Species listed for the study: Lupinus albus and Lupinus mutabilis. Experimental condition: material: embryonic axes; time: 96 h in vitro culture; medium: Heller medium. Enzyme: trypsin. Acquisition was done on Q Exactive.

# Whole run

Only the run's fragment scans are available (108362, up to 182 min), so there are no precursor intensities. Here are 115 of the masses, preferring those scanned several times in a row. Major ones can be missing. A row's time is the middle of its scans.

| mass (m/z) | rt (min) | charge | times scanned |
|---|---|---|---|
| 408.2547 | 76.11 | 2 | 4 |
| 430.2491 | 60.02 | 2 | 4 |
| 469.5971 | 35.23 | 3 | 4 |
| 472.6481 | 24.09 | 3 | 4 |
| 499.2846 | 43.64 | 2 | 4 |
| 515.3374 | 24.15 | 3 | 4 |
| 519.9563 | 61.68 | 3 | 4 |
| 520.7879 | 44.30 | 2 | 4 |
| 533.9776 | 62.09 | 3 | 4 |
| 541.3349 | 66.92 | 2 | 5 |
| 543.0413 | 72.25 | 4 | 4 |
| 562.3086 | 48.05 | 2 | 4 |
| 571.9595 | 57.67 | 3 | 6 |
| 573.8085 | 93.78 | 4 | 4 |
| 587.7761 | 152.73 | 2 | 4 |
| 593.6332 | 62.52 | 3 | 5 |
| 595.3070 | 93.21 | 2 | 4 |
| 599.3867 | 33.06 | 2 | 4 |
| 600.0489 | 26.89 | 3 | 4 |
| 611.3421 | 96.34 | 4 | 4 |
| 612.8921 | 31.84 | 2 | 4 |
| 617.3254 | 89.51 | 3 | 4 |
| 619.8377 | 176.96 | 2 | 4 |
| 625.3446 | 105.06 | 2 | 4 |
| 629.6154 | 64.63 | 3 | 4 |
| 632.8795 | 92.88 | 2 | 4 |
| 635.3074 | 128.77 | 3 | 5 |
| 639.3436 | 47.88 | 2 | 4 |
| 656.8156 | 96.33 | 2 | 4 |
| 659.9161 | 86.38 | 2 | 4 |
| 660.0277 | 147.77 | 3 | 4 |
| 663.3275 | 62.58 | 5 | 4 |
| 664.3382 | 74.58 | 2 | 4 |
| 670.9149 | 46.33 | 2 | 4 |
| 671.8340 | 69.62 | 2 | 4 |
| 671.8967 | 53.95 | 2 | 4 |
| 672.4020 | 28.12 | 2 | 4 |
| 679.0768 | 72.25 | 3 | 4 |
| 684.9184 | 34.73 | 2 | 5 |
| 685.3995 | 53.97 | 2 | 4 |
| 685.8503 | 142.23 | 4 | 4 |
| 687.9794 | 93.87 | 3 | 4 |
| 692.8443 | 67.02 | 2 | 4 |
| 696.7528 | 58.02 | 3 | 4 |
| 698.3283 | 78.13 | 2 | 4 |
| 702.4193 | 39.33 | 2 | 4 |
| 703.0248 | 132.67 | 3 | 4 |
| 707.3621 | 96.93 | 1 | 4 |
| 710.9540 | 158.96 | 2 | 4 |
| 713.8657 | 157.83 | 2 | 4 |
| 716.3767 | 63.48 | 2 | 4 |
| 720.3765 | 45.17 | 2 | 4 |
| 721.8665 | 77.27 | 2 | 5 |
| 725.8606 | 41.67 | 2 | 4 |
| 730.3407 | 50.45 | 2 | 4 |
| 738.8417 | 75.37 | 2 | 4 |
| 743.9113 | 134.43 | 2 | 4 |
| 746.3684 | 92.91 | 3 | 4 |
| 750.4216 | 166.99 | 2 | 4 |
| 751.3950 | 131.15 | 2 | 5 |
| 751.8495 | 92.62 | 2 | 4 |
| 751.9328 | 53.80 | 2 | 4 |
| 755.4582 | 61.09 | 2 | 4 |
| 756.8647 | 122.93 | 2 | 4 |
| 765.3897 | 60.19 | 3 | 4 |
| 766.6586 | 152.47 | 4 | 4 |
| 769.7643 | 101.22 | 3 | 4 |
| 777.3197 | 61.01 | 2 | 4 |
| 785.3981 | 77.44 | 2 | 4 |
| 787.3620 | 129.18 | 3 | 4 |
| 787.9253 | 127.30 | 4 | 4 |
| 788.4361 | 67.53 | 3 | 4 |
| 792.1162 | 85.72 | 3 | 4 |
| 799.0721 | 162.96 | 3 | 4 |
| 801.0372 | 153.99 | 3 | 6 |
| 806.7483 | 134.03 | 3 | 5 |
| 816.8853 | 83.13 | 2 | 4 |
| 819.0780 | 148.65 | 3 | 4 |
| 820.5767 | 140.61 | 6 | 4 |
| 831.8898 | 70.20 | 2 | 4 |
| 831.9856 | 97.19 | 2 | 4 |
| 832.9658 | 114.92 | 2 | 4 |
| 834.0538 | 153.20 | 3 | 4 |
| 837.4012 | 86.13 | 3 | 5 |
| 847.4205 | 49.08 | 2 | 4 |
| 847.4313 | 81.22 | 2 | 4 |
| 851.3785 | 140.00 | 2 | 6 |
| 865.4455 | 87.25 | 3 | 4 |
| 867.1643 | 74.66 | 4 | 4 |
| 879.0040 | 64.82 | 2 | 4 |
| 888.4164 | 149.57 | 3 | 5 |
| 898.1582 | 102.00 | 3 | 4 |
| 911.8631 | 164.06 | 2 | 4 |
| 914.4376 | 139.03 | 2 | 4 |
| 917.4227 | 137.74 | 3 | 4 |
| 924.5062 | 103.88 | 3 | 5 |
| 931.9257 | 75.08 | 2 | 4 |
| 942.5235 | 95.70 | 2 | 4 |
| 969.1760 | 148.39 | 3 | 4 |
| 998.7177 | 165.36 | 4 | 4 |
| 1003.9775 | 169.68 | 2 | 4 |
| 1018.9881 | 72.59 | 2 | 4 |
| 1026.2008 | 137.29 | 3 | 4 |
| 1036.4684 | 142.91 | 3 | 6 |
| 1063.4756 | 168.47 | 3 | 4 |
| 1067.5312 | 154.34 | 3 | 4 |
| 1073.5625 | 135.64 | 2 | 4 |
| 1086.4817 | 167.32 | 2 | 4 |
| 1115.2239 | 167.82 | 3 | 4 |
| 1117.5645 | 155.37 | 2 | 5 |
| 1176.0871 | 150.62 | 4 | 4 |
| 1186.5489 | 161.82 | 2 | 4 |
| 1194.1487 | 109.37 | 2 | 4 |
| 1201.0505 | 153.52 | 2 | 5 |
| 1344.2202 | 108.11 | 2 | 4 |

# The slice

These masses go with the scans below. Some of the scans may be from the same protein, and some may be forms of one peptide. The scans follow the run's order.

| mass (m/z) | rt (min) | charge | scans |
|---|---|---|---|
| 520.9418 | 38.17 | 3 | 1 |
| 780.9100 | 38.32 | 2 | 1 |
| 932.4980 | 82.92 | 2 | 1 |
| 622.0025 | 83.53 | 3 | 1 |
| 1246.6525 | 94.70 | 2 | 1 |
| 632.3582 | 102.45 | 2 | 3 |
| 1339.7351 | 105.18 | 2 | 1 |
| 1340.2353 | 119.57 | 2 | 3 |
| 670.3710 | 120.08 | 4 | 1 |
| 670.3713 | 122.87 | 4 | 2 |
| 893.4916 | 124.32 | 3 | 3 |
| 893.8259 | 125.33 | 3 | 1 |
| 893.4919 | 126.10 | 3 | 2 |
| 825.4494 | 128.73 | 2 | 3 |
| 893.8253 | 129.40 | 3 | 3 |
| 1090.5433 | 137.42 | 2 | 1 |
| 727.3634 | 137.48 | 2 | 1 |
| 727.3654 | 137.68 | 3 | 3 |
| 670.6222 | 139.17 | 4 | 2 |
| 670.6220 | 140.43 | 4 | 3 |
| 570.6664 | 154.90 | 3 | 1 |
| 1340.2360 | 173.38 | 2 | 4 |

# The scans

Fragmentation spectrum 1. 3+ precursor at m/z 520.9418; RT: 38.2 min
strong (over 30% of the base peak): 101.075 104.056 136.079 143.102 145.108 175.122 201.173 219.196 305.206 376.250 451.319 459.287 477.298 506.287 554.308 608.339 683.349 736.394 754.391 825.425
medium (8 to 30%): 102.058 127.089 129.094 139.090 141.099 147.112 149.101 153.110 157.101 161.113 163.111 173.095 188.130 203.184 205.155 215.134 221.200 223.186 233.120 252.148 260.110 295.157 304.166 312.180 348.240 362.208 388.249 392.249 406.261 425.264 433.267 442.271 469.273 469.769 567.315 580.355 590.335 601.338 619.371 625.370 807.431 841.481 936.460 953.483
Fragment assignments: 175.122 (y1), 295.157 (y2-NH3), 312.180 (y2), 376.250 (b1), 425.264 (y3), 459.287 (b2-H2O), 477.298 (b2), 554.308 (y4), 590.335 (b3-H2O), 608.339 (b3), 683.349 (y5), 736.394 (b4), 754.391 (y6), 807.431 (b5), 825.425 (y7), 936.460 (y8-NH3), 953.483 (y8)
Top candidate: (itraq8)-ATMQAAEELHR (99%)
Source protein: Putative peptidylprolyl isomerase (Lalb_Chr10g0098941, A0A6A4PW48, Lupinus albus)

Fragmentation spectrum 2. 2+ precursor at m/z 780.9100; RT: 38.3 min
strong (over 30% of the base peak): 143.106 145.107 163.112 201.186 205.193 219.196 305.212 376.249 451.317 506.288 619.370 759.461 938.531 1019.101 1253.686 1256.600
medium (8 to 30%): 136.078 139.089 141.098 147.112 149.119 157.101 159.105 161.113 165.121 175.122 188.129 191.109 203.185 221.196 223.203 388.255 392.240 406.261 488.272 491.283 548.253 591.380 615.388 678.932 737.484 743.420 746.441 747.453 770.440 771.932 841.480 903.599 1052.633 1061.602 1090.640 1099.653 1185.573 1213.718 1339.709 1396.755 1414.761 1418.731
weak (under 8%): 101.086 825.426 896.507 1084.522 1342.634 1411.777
Same neutral mass as scan 1, in a different charge state and at about the same time. The peaks in common include scan 1's b1, y1 and y7.
Fragment assignments: 175.122 (y1), 305.212 (cleaved tag), 376.249 (b1), 825.426 (y7), 1084.522 (y9), 1185.573 (y10)
Top candidate: (itraq8)-ATMQAAEELHR (90%)
Source protein: Putative peptidylprolyl isomerase (Lalb_Chr10g0098941, A0A6A4PW48, Lupinus albus)

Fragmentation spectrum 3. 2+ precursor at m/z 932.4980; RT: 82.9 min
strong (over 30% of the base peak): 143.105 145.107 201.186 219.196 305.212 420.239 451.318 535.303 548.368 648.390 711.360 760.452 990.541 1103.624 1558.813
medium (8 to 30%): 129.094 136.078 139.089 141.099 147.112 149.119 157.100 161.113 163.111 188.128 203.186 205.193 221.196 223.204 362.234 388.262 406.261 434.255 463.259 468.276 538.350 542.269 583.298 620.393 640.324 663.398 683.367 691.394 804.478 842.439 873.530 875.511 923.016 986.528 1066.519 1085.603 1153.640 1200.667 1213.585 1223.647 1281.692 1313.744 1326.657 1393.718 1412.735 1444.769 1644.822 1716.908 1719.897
Fragment assignments: 136.078 (Imm-Y), 305.212 (cleaved tag), 420.239 (b1), 451.318 (y1), 538.350 (y2), 583.298 (b2), 640.324 (b3), 683.367 (a4), 711.360 (b4), 1066.519 (b7), 1153.640 (y7), 1213.585 (b8), 1281.692 (y9), 1326.657 (b9), 1444.769 (y10)
Top candidate: (itraq8)-DYGAPEEFLSK(itraq8) (99%)
Source protein: 23 kDa subunit of oxygen evolving system of photosystem II (Lalb_Chr17g0348121, A0A6A5LTF0, Lupinus albus)

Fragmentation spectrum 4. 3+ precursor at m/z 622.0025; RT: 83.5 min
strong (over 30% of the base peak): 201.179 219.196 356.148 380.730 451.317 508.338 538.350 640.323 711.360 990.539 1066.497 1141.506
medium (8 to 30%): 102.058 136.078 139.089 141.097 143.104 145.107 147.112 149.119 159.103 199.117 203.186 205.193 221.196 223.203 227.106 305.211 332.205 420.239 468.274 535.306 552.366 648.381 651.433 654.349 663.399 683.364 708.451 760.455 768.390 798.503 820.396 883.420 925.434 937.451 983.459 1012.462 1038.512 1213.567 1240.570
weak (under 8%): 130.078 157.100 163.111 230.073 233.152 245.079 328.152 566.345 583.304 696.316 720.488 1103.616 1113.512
The same neutral mass as scan 3, in a different charge state. Shared peaks include scan 3's b1, b2, b3, b4, b7, b8, y1 and y2.
Fragment assignments: 305.211 (cleaved tag), 356.148 (int(PEE)), 420.239 (b1), 451.317 (y1), 538.350 (y2), 583.304 (b2), 640.323 (b3), 651.433 (y3), 683.364 (a4), 711.360 (b4), 798.503 (y4), 937.451 (b6), 1066.497 (b7), 1213.567 (b8)
Top candidate: (itraq8)-DYGAPEEFLSK(itraq8) (99%)
Source protein: 23 kDa subunit of oxygen evolving system of photosystem II (Lalb_Chr17g0348121, A0A6A5LTF0, Lupinus albus)

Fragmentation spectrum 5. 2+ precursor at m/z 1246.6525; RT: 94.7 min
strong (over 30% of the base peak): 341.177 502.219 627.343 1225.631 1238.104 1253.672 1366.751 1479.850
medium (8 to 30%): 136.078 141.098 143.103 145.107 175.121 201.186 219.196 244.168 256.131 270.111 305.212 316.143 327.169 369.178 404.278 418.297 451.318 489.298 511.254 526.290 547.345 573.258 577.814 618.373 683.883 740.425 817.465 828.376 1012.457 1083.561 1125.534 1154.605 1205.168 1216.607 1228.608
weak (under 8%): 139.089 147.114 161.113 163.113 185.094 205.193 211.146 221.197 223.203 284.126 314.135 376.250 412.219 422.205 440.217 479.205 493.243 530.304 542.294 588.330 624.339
Fragment assignments: no assignments
Top candidate: none found

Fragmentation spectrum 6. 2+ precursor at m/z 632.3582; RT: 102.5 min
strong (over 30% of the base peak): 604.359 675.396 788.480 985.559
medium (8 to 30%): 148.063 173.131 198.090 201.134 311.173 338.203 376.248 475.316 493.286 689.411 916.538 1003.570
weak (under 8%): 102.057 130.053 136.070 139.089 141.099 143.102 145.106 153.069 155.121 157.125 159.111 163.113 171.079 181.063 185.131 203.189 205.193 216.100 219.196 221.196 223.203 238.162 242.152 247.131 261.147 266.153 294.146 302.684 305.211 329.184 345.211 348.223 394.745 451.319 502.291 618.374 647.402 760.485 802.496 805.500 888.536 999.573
Fragment assignments: 261.147 (y2), 305.211 (cleaved tag), 376.248 (b1), 475.316 (b2), 604.359 (b3), 647.402 (a4), 675.396 (b4), 760.485 (a5), 788.480 (b5), 916.538 (b6), 985.559 (b7-H2O), 1003.570 (b7)
Top candidate: (itraq8)-AVEAIQSIE (99%)
Source protein: Class 10 plant pathogenesis-related protein 2A (PR10.2A, Q9LLQ3, Lupinus luteus) (or a close relative)

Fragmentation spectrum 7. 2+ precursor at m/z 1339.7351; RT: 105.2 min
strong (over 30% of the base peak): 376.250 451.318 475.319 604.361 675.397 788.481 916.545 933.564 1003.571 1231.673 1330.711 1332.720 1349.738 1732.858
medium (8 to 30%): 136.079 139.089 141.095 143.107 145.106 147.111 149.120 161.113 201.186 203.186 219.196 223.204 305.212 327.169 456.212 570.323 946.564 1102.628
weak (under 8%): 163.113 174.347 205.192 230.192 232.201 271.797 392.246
Fragment assignments: 305.212 (cleaved tag), 376.250 (b1), 451.318 (y1), 475.319 (b2), 604.361 (b3), 675.397 (b4), 788.481 (b5), 916.545 (b6), 933.564 (y7), 1003.571 (b7), 1102.628 (b8), 1231.673 (b9), 1330.711 (prec-NH3(2+))
Top candidate: (itraq8)-AVEAIQSVENVEGNGGPGTIK(itraq8) as its M+1 isotope (90%)
Source protein: a variant or close relative of Putative START-like domain, Bet v I type allergen (Lalb_Chr12g0201051, A0A6A4PLZ0, Lupinus albus)

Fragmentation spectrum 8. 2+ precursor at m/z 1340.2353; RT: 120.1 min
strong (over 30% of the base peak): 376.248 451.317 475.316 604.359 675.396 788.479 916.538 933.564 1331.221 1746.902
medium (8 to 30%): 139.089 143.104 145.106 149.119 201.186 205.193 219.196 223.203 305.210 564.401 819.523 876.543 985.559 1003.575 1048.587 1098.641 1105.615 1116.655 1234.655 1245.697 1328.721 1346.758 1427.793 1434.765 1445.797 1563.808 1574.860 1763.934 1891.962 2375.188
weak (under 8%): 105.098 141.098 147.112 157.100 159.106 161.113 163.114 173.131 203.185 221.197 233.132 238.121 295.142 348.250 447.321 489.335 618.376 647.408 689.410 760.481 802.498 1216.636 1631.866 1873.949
Relative to scan 6, this peptide measures about 1415.75 Da heavier. The peaks in common include that scan's b1, b2, b3, b4, b5, b6 and b7.
Fragment assignments: 305.210 (cleaved tag), 348.250 (a1), 376.248 (b1), 447.321 (a2), 451.317 (y1), 475.316 (b2), 564.401 (y2), 604.359 (b3), 675.396 (b4), 760.481 (a5), 788.479 (b5), 802.498 (y5-NH3), 819.523 (y5), 876.543 (y6), 916.538 (b6), 933.564 (y7), 985.559 (b7-H2O), 1003.575 (b7), 1048.587 (y8), 1098.641 (b8-H2O), 1105.615 (y9), 1116.655 (b8), 1216.636 (y10-H2O), 1234.655 (y10), 1245.697 (b9), 1328.721 (b10-H2O), 1331.221 (prec-H2O(2+)), 1427.793 (b11-H2O), 1434.765 (y12), 1563.808 (y13), 1574.860 (b12), 1631.866 (b13), 1746.902 (b14), 1763.934 (y15)
Top candidate: (itraq8)-AVEAIQSIETVEGN(deam)GGPGTIK(itraq8) (99%)
Source protein: Class 10 plant pathogenesis-related protein 2A (PR10.2A, Q9LLQ3, Lupinus luteus) (or a close relative)

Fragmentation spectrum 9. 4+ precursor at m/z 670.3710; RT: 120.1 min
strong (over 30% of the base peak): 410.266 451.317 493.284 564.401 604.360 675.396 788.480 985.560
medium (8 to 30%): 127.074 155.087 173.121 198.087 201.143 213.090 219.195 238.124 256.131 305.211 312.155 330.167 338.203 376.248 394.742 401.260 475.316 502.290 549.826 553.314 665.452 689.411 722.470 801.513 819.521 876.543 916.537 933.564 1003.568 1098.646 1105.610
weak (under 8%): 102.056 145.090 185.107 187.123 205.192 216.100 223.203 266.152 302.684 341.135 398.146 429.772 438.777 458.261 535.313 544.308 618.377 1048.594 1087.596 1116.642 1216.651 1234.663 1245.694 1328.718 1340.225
Relative to scan 8, this peptide measures about 1.00 Da lighter. The peaks in common include that scan's b6, b7, b9, y1, y2, y5, y6 and y7.
Fragment assignments: 102.056 (Imm-E), 305.211 (cleaved tag), 312.155 (int(SIE-H2O)), 330.167 (int(SIE)), 376.248 (b1), 401.260 (y5-H2O(2+)), 410.266 (y5(2+)), 429.772 (y6-H2O(2+)), 438.777 (y6(2+)), 451.317 (y1), 475.316 (b2), 544.308 (y9-NH3(2+)), 564.401 (y2), 604.360 (b3), 665.452 (y3), 675.396 (b4), 722.470 (y4), 788.480 (b5), 801.513 (y5-H2O), 819.521 (y5), 876.543 (y6), 916.537 (b6), 933.564 (y7), 985.560 (b7-H2O), 1003.568 (b7), 1087.596 (y9-NH3), 1098.646 (b8-H2O), 1216.651 (y10-NH3), 1245.694 (b9)
Top candidate: (itraq8)-AVEAIQSIETVEGNGGPGTIK(itraq8) (85%)
Source protein: Class 10 plant pathogenesis-related protein 2A (PR10.2A, Q9LLQ3, Lupinus luteus) (or a close relative)

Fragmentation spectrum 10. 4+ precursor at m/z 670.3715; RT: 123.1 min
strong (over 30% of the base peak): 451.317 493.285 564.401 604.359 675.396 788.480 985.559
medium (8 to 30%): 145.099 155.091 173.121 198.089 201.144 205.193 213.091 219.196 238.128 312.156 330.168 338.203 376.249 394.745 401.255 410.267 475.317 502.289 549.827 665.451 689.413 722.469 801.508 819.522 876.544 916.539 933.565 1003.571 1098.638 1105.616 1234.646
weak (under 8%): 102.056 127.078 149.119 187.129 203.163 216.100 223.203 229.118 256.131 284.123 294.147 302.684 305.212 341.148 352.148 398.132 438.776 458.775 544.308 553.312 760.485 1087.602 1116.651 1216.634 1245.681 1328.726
Same precursor as scan 9, but 3 min later. Recurring here: that scan's y2, y3, y4, y5, y5(2+), y6, y6(2+) and y7.
Fragment assignments: 102.056 (Imm-E), 229.118 (int(VE)), 305.212 (cleaved tag), 376.249 (b1), 401.255 (y5-H2O(2+)), 410.267 (y5(2+)), 438.776 (y6(2+)), 451.317 (y1), 458.775 (y7-NH3(2+)), 475.317 (b2), 544.308 (y9-NH3(2+)), 564.401 (y2), 604.359 (b3), 665.451 (y3), 675.396 (b4), 722.469 (y4), 760.485 (a5), 788.480 (b5), 801.508 (y5-H2O), 819.522 (y5), 876.544 (y6), 916.539 (b6), 933.565 (y7), 985.559 (b7-H2O), 1003.571 (b7), 1087.602 (y9-NH3), 1098.638 (b8-H2O), 1116.651 (b8), 1216.634 (y10-NH3), 1328.726 (b10-H2O)
Top candidate: (itraq8)-AVEAIQSIETVEGNGGPGTIK(itraq8) (85%)
Source protein: Class 10 plant pathogenesis-related protein 2A (PR10.2A, Q9LLQ3, Lupinus luteus) (or a close relative)

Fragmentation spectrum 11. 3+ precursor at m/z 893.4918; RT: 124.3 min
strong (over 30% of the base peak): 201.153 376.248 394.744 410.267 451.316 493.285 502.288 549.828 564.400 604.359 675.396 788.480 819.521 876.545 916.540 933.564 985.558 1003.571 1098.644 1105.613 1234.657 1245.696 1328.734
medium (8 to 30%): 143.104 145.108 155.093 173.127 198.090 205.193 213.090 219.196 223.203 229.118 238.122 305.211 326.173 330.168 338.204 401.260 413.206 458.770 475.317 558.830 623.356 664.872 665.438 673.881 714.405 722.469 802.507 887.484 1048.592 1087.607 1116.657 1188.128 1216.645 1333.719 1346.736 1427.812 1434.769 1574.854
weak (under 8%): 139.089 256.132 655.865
Same neutral mass as scan 9, at another charge, but 4 min later. Shared peaks include that scan's b9, y1, y2, y4, y5, y5(2+), y6 and y7.
Fragment assignments: 229.118 (int(VE)), 305.211 (cleaved tag), 376.248 (b1), 401.260 (y5-H2O(2+)), 410.267 (y5(2+)), 451.316 (y1), 458.770 (y7-NH3(2+)), 475.317 (b2), 564.400 (y2), 604.359 (b3), 675.396 (b4), 722.469 (y4), 788.480 (b5), 819.521 (y5), 876.545 (y6), 887.484 (prec-H2O(3+)), 916.540 (b6), 933.564 (y7), 985.558 (b7-H2O), 1003.571 (b7), 1087.607 (y9-NH3), 1098.644 (b8-H2O), 1116.657 (b8), 1216.645 (y10-NH3), 1245.696 (b9), 1328.734 (b10-H2O), 1346.736 (b10), 1427.812 (b11-H2O), 1574.854 (b12)
Top candidate: (itraq8)-AVEAIQSIETVEGNGGPGTIK(itraq8) (90%)
Source protein: Class 10 plant pathogenesis-related protein 2A (PR10.2A, Q9LLQ3, Lupinus luteus) (or a close relative)

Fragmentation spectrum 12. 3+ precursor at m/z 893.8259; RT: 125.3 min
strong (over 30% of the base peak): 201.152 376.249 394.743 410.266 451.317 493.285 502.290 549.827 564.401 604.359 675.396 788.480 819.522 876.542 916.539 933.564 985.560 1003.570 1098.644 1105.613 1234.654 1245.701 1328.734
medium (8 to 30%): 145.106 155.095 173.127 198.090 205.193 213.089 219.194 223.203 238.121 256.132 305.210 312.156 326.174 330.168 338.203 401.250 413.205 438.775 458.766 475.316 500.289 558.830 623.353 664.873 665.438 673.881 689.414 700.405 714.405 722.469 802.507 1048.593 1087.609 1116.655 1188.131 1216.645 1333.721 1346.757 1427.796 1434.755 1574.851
The same neutral mass as scan 8, at another charge, but 5 min later. Recurring here: scan 8's y1, y2, y5, y6, y7, y8, y9 and y10.
Fragment assignments: 305.210 (cleaved tag), 312.156 (int(SIE-H2O)), 330.168 (int(SIE)), 376.249 (b1), 410.266 (y5(2+)), 438.775 (y6(2+)), 451.317 (y1), 475.316 (b2), 564.401 (y2), 604.359 (b3), 675.396 (b4), 722.469 (y4), 788.480 (b5), 819.522 (y5), 876.542 (y6), 916.539 (b6), 933.564 (y7), 985.560 (b7-H2O), 1003.570 (b7), 1048.593 (y8), 1087.609 (y9-H2O), 1098.644 (b8-H2O), 1105.613 (y9), 1116.655 (b8), 1216.645 (y10-H2O), 1234.654 (y10), 1245.701 (b9), 1328.734 (b10-H2O), 1333.721 (y11), 1427.796 (b11-H2O), 1574.851 (b12)
Top candidate: (itraq8)-AVEAIQSIETVEGN(deam)GGPGTIK(itraq8) (99%)
Source protein: Class 10 plant pathogenesis-related protein 2A (PR10.2A, Q9LLQ3, Lupinus luteus) (or a close relative)

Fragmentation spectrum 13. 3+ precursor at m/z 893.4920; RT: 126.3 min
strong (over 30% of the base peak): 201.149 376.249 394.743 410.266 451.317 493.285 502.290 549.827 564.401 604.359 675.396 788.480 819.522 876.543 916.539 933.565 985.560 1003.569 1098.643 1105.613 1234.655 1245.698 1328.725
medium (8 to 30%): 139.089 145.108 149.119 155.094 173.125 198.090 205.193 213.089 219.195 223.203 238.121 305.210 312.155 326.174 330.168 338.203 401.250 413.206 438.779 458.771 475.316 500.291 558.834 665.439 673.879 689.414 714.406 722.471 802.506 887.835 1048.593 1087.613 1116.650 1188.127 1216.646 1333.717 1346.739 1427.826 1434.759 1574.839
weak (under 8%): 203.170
The same precursor as scan 11, but 2 min later. Shared peaks include that scan's b10, y1, y2, y4, y5, y5(2+), y6 and y7.
Fragment assignments: 305.210 (cleaved tag), 376.249 (b1), 410.266 (y5(2+)), 438.779 (y6(2+)), 451.317 (y1), 458.771 (y7-NH3(2+)), 475.316 (b2), 564.401 (y2), 604.359 (b3), 675.396 (b4), 722.471 (y4), 788.480 (b5), 819.522 (y5), 876.543 (y6), 916.539 (b6), 933.565 (y7), 985.560 (b7-H2O), 1003.569 (b7), 1098.643 (b8-H2O), 1116.650 (b8), 1216.646 (y10-NH3), 1245.698 (b9), 1328.725 (b10-H2O), 1346.739 (b10)
Top candidate: (itraq8)-AVEAIQSIETVEGNGGPGTIK(itraq8) (90%)
Source protein: Class 10 plant pathogenesis-related protein 2A (PR10.2A, Q9LLQ3, Lupinus luteus) (or a close relative)

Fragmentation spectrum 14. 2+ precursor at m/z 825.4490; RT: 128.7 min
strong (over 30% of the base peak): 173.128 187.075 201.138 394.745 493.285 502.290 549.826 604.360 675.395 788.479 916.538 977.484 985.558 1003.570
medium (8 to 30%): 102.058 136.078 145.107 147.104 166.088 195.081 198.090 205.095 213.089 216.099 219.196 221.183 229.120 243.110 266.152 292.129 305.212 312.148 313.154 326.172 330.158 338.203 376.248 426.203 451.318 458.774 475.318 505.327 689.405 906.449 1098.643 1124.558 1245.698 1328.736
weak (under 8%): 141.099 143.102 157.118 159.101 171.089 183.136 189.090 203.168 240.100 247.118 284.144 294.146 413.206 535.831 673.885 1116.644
Relative to scan 6, the neutral mass is about 386.18 Da heavier. Recurring here: scan 6's b1, b2, b3, b4, b5, b6 and b7.
Fragment assignments: 305.212 (cleaved tag), 376.248 (b1), 475.318 (b2), 604.360 (b3), 675.395 (b4), 788.479 (b5), 916.538 (b6), 985.558 (b7-H2O), 1003.570 (b7), 1098.643 (b8-H2O), 1116.644 (b8), 1245.698 (b9), 1328.736 (b10-H2O)
Top candidate: (itraq8)-AVEAIQSIETVEG (99%)
Source protein: Class 10 plant pathogenesis-related protein 2A (PR10.2A, Q9LLQ3, Lupinus luteus) (or a close relative)

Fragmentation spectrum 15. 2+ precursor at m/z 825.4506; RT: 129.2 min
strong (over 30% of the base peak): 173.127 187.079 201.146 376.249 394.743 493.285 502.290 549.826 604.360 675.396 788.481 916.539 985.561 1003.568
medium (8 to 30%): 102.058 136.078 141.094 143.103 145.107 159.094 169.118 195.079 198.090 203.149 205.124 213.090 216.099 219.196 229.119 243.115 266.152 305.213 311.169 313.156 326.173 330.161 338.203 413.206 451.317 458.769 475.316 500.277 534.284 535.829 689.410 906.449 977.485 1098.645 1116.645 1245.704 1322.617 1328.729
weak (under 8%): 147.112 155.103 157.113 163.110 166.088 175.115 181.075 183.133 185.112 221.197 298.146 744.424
Same precursor as scan 14. The peaks in common include that scan's b2, b3, b4, b5, b6, b7, b8 and b9.
Fragment assignments: 305.213 (cleaved tag), 376.249 (b1), 475.316 (b2), 604.360 (b3), 675.396 (b4), 788.481 (b5), 916.539 (b6), 985.561 (b7-H2O), 1003.568 (b7), 1098.645 (b8-H2O), 1116.645 (b8), 1245.704 (b9), 1328.729 (b10-H2O)
Top candidate: (itraq8)-AVEAIQSIETVEG (99%)
Source protein: Class 10 plant pathogenesis-related protein 2A (PR10.2A, Q9LLQ3, Lupinus luteus) (or a close relative)

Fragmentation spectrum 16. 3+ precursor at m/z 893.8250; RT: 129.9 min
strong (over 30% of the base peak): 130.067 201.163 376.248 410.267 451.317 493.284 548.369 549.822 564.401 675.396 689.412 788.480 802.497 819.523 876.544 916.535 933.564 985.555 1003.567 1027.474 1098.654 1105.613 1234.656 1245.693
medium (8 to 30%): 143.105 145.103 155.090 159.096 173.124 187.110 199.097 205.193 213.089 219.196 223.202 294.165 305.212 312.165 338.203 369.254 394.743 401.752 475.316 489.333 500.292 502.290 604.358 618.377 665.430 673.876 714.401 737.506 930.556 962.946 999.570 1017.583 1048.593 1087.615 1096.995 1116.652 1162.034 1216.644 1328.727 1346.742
The same precursor as scan 12, but 5 min later. Recurring here: that scan's y2, y5, y5(2+), y6, y7, y8, y9 and y10.
Fragment assignments: 305.212 (cleaved tag), 376.248 (b1), 401.752 (y5-NH3(2+)), 410.267 (y5(2+)), 451.317 (y1), 475.316 (b2), 564.401 (y2), 604.358 (b3), 675.396 (b4), 788.480 (b5), 802.497 (y5-NH3), 819.523 (y5), 876.544 (y6), 916.535 (b6), 933.564 (y7), 985.555 (b7-H2O), 1003.567 (b7), 1048.593 (y8), 1105.613 (y9), 1116.652 (b8), 1216.644 (y10-H2O), 1234.656 (y10), 1245.693 (b9), 1328.727 (b10-H2O), 1346.742 (b10)
Top candidate: (itraq8)-AVEAIQSIETVEGN(deam)GGPGTIK(itraq8) (99%)
Source protein: Class 10 plant pathogenesis-related protein 2A (PR10.2A, Q9LLQ3, Lupinus luteus) (or a close relative)

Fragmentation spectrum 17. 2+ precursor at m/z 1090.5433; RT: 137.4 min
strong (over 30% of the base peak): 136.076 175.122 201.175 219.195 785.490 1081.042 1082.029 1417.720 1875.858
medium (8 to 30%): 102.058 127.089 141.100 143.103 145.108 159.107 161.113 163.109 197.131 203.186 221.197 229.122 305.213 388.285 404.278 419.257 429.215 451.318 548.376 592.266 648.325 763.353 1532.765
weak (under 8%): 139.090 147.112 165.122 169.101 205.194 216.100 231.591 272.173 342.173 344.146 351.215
Fragment assignments: 175.122 (y1), 305.213 (cleaved tag), 344.146 (int(DID)), 419.257 (b1), 648.325 (b3), 763.353 (b4), 785.490 (y7), 1082.029 (prec-NH3(2+)), 1532.765 (y14), 1875.858 (b15-NH3)
Top candidate: (itraq8)-NNDDGTMDIDLIEAAIR (90%)
Source protein: low-specificity L-threonine aldolase (Lalb_Chr06g0168271, A0A6A4QDT9, Lupinus albus)

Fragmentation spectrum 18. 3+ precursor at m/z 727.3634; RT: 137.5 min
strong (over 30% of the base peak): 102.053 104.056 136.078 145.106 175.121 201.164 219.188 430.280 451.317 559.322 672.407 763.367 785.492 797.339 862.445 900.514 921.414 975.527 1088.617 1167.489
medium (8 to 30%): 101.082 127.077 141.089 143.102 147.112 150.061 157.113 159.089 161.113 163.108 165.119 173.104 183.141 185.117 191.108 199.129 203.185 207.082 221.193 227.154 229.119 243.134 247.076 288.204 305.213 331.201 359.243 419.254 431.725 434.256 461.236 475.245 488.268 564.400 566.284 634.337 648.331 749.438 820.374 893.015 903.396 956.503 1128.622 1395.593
The same neutral mass as scan 17, at another charge and at about the same time. Recurring here: that scan's b1, b3, b4, y1 and y7.
Fragment assignments: 104.056 (Imm-M), 175.121 (y1), 288.204 (y2), 305.213 (cleaved tag), 359.243 (y3), 419.254 (b1), 430.280 (y4), 559.322 (y5), 648.331 (b3), 672.407 (y6), 763.367 (b4), 785.492 (y7), 820.374 (b5), 900.514 (y8), 903.396 (b6-H2O), 921.414 (b6), 1128.622 (y10), 1167.489 (b8), 1395.593 (b10)
Top candidate: (itraq8)-NNDDGTMDIDLIEAAIR (99%)
Source protein: low-specificity L-threonine aldolase (Lalb_Chr06g0168271, A0A6A4QDT9, Lupinus albus)

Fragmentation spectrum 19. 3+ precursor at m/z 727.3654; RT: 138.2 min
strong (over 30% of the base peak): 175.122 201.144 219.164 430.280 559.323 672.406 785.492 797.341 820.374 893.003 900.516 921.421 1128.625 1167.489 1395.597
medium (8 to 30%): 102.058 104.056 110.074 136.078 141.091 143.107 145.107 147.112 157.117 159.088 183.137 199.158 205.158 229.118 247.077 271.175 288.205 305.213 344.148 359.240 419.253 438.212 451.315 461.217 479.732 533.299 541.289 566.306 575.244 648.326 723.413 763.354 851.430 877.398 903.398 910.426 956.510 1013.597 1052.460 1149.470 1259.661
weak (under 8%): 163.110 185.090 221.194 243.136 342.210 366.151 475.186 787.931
The same neutral mass as scan 17, at another charge. Shared peaks include that scan's b1, b3, b4, y1 and y7.
Fragment assignments: 175.122 (y1), 229.118 (int(DI)), 243.136 (int(IE)), 247.077 (int(MD)), 271.175 (y2-NH3), 288.205 (y2), 305.213 (cleaved tag), 342.210 (y3-NH3), 344.148 (int(DID)), 359.240 (y3), 419.253 (b1), 430.280 (y4), 475.186 (int(MDID)), 533.299 (b2), 559.323 (y5), 648.326 (b3), 672.406 (y6), 763.354 (b4), 785.492 (y7), 820.374 (b5), 900.516 (y8), 903.398 (b6-H2O), 921.421 (b6), 1013.597 (y9), 1052.460 (b7), 1128.625 (y10), 1149.470 (b8-H2O), 1167.489 (b8), 1259.661 (y11), 1395.597 (b10)
Top candidate: (itraq8)-NNDDGTMDIDLIEAAIR (99%)
Source protein: low-specificity L-threonine aldolase (Lalb_Chr06g0168271, A0A6A4QDT9, Lupinus albus)

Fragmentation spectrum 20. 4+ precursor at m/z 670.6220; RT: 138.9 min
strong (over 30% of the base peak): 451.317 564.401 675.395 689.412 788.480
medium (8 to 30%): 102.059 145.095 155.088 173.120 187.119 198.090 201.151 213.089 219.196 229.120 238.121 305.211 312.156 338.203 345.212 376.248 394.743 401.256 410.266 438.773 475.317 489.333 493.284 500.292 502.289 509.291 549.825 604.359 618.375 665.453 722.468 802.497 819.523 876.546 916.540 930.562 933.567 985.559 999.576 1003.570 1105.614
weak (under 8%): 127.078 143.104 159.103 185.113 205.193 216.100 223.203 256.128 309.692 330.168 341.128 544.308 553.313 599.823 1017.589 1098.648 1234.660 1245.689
The same neutral mass as scan 8, in a different charge state, but 19 min later. The peaks in common include scan 8's b9, y1, y2, y5, y6, y7, y9 and y10.
Fragment assignments: 229.120 (int(VE)), 256.128 (int(PGT)), 305.211 (cleaved tag), 312.156 (int(SIE-H2O)), 330.168 (int(SIE)), 376.248 (b1), 401.256 (y5-H2O(2+)), 410.266 (y5(2+)), 438.773 (y6(2+)), 451.317 (y1), 475.317 (b2), 544.308 (y9-H2O(2+)), 553.313 (y9(2+)), 564.401 (y2), 604.359 (b3), 665.453 (y3), 675.395 (b4), 722.468 (y4), 788.480 (b5), 802.497 (y5-NH3), 819.523 (y5), 876.546 (y6), 916.540 (b6), 933.567 (y7), 985.559 (b7-H2O), 1003.570 (b7), 1098.648 (b8-H2O), 1105.614 (y9), 1234.660 (y10), 1245.689 (b9)
Top candidate: (itraq8)-AVEAIQSIETVEGN(deam)GGPGTIK(itraq8) (95%)
Source protein: Class 10 plant pathogenesis-related protein 2A (PR10.2A, Q9LLQ3, Lupinus luteus) (or a close relative)

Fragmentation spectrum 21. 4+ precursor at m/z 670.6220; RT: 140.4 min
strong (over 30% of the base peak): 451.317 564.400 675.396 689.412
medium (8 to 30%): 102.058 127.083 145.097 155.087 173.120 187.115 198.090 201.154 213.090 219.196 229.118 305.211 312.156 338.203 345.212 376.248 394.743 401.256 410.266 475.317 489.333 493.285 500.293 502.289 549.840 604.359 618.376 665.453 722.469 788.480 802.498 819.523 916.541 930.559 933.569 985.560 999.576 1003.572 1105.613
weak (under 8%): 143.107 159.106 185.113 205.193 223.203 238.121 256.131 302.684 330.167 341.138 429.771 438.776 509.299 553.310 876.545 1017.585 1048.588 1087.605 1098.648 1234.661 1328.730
Same precursor as scan 20, but 2 min later. Shared peaks include that scan's y5, y5(2+), y6, y6(2+), y7, y9, y9(2+) and y10.
Fragment assignments: 229.118 (int(VE)), 256.131 (int(PGT)), 305.211 (cleaved tag), 312.156 (int(SIE-H2O)), 330.167 (int(SIE)), 376.248 (b1), 401.256 (y5-H2O(2+)), 410.266 (y5(2+)), 429.771 (y6-H2O(2+)), 438.776 (y6(2+)), 451.317 (y1), 475.317 (b2), 553.310 (y9(2+)), 564.400 (y2), 604.359 (b3), 665.453 (y3), 675.396 (b4), 722.469 (y4), 788.480 (b5), 802.498 (y5-NH3), 819.523 (y5), 876.545 (y6), 916.541 (b6), 933.569 (y7), 985.560 (b7-H2O), 1003.572 (b7), 1048.588 (y8), 1087.605 (y9-H2O), 1098.648 (b8-H2O), 1105.613 (y9), 1234.661 (y10), 1328.730 (b10-H2O)
Top candidate: (itraq8)-AVEAIQSIETVEGN(deam)GGPGTIK(itraq8) (98%)
Source protein: Class 10 plant pathogenesis-related protein 2A (PR10.2A, Q9LLQ3, Lupinus luteus) (or a close relative)

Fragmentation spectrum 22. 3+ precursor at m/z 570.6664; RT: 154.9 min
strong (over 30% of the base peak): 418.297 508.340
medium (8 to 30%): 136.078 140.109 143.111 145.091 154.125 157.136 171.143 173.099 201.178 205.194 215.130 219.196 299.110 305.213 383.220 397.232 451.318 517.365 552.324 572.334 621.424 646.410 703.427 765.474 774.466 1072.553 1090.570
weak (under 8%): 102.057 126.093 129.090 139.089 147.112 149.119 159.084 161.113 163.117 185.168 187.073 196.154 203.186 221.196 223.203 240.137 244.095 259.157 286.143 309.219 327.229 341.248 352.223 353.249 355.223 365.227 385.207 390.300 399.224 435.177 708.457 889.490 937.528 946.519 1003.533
Fragment assignments: 187.073 (int(EG)), 305.213 (cleaved tag), 390.300 (a1), 418.297 (b1), 451.318 (y1), 508.340 (y2), 517.365 (b2), 621.424 (y3), 646.410 (b3), 703.427 (b4), 708.457 (y4), 765.474 (y5), 774.466 (b5), 1072.553 (b9-NH3)
Top candidate: (itraq8)-LVEGANGGSIGK(itraq8) (90%)
Source protein: Class 10 plant pathogenesis-related protein 2A (PR10.2A, Q9LLQ3, Lupinus luteus) (or a close relative)

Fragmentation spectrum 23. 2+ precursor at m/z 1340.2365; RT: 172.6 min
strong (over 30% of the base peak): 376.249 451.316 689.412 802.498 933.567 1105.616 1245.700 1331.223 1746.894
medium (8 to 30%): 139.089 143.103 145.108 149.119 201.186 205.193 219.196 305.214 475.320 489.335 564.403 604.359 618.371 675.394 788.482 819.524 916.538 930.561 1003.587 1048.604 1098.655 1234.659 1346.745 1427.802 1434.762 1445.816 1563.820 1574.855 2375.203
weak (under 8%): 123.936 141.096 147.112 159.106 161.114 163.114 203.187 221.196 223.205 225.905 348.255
Same neutral mass as scan 20, at another charge, but 34 min later. Recurring here: scan 20's b6, b9, y1, y2, y5, y7, y9 and y10.
Fragment assignments: 305.214 (cleaved tag), 348.255 (a1), 376.249 (b1), 451.316 (y1), 475.320 (b2), 564.403 (y2), 604.359 (b3), 675.394 (b4), 788.482 (b5), 802.498 (y5-NH3), 819.524 (y5), 916.538 (b6), 933.567 (y7), 1048.604 (y8), 1098.655 (b8-H2O), 1105.616 (y9), 1234.659 (y10), 1245.700 (b9), 1331.223 (prec-H2O(2+)), 1346.745 (b10), 1427.802 (b11-H2O), 1434.762 (y12), 1445.816 (b11), 1563.820 (y13), 1574.855 (b12), 1746.894 (b14)
Top candidate: (itraq8)-AVEAIQSIETVEGN(deam)GGPGTIK(itraq8) (99%)
Source protein: Class 10 plant pathogenesis-related protein 2A (PR10.2A, Q9LLQ3, Lupinus luteus) (or a close relative)

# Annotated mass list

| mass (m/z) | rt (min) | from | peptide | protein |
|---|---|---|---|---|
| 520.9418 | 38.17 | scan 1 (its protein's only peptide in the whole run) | (itraq8)-ATMQAAEELHR | Putative peptidylprolyl isomerase (A0A6A4PW48) (rests on one peptide) |
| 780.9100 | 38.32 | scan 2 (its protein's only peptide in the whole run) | (itraq8)-ATMQAAEELHR | Putative peptidylprolyl isomerase (A0A6A4PW48) (rests on one peptide) |
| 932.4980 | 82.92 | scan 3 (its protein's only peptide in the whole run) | (itraq8)-DYGAPEEFLSK(itraq8) | 23 kDa subunit of oxygen evolving system of photosystem II (A0A6A5LTF0) (rests on one peptide) |
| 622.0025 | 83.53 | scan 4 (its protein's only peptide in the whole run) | (itraq8)-DYGAPEEFLSK(itraq8) | 23 kDa subunit of oxygen evolving system of photosystem II (A0A6A5LTF0) (rests on one peptide) |
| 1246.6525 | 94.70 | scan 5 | not assigned | - |
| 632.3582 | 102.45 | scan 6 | (itraq8)-AVEAIQSIE | PR10.2A (or a close relative) |
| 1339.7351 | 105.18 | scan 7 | (itraq8)-AVEAIQSVENVEGNGGPGTIK(itraq8) as its M+1 isotope | a variant or close relative of Putative START-like domain, Bet v I type allergen (A0A6A4PLZ0) |
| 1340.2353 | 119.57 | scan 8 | (itraq8)-AVEAIQSIETVEGN(deam)GGPGTIK(itraq8) | PR10.2A (or a close relative) |
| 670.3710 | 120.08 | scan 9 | (itraq8)-AVEAIQSIETVEGNGGPGTIK(itraq8) | PR10.2A (or a close relative) |
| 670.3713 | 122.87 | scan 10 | (itraq8)-AVEAIQSIETVEGNGGPGTIK(itraq8) | PR10.2A (or a close relative) |
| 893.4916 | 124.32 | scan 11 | (itraq8)-AVEAIQSIETVEGNGGPGTIK(itraq8) | PR10.2A (or a close relative) |
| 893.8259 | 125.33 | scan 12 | (itraq8)-AVEAIQSIETVEGN(deam)GGPGTIK(itraq8) | PR10.2A (or a close relative) |
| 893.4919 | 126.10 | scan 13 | (itraq8)-AVEAIQSIETVEGNGGPGTIK(itraq8) | PR10.2A (or a close relative) |
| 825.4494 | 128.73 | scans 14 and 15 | (itraq8)-AVEAIQSIETVEG | PR10.2A (or a close relative) |
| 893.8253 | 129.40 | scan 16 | (itraq8)-AVEAIQSIETVEGN(deam)GGPGTIK(itraq8) | PR10.2A (or a close relative) |
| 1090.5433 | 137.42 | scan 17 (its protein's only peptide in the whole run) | (itraq8)-NNDDGTMDIDLIEAAIR | low-specificity L-threonine aldolase (A0A6A4QDT9) (rests on one peptide) |
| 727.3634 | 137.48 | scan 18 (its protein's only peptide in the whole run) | (itraq8)-NNDDGTMDIDLIEAAIR | low-specificity L-threonine aldolase (A0A6A4QDT9) (rests on one peptide) |
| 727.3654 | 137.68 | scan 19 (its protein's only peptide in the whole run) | (itraq8)-NNDDGTMDIDLIEAAIR | low-specificity L-threonine aldolase (A0A6A4QDT9) (rests on one peptide) |
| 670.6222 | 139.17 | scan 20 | (itraq8)-AVEAIQSIETVEGN(deam)GGPGTIK(itraq8) | PR10.2A (or a close relative) |
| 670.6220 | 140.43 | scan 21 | (itraq8)-AVEAIQSIETVEGN(deam)GGPGTIK(itraq8) | PR10.2A (or a close relative) |
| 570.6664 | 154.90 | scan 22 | (itraq8)-LVEGANGGSIGK(itraq8) | PR10.2A (or a close relative) |
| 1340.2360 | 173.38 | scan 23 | (itraq8)-AVEAIQSIETVEGN(deam)GGPGTIK(itraq8) | PR10.2A (or a close relative) |

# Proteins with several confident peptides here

- Scans 6, 8, 9, 10, 11, 12, 13, 14, 15, 16, 20, 21, 22 and 23: 4 peptides of Class 10 plant pathogenesis-related protein 2A (PR10.2A, Q9LLQ3, Lupinus luteus). These scans cover residues 34-54 and 104-115 of its 158 residues. Each could also come from a close relative.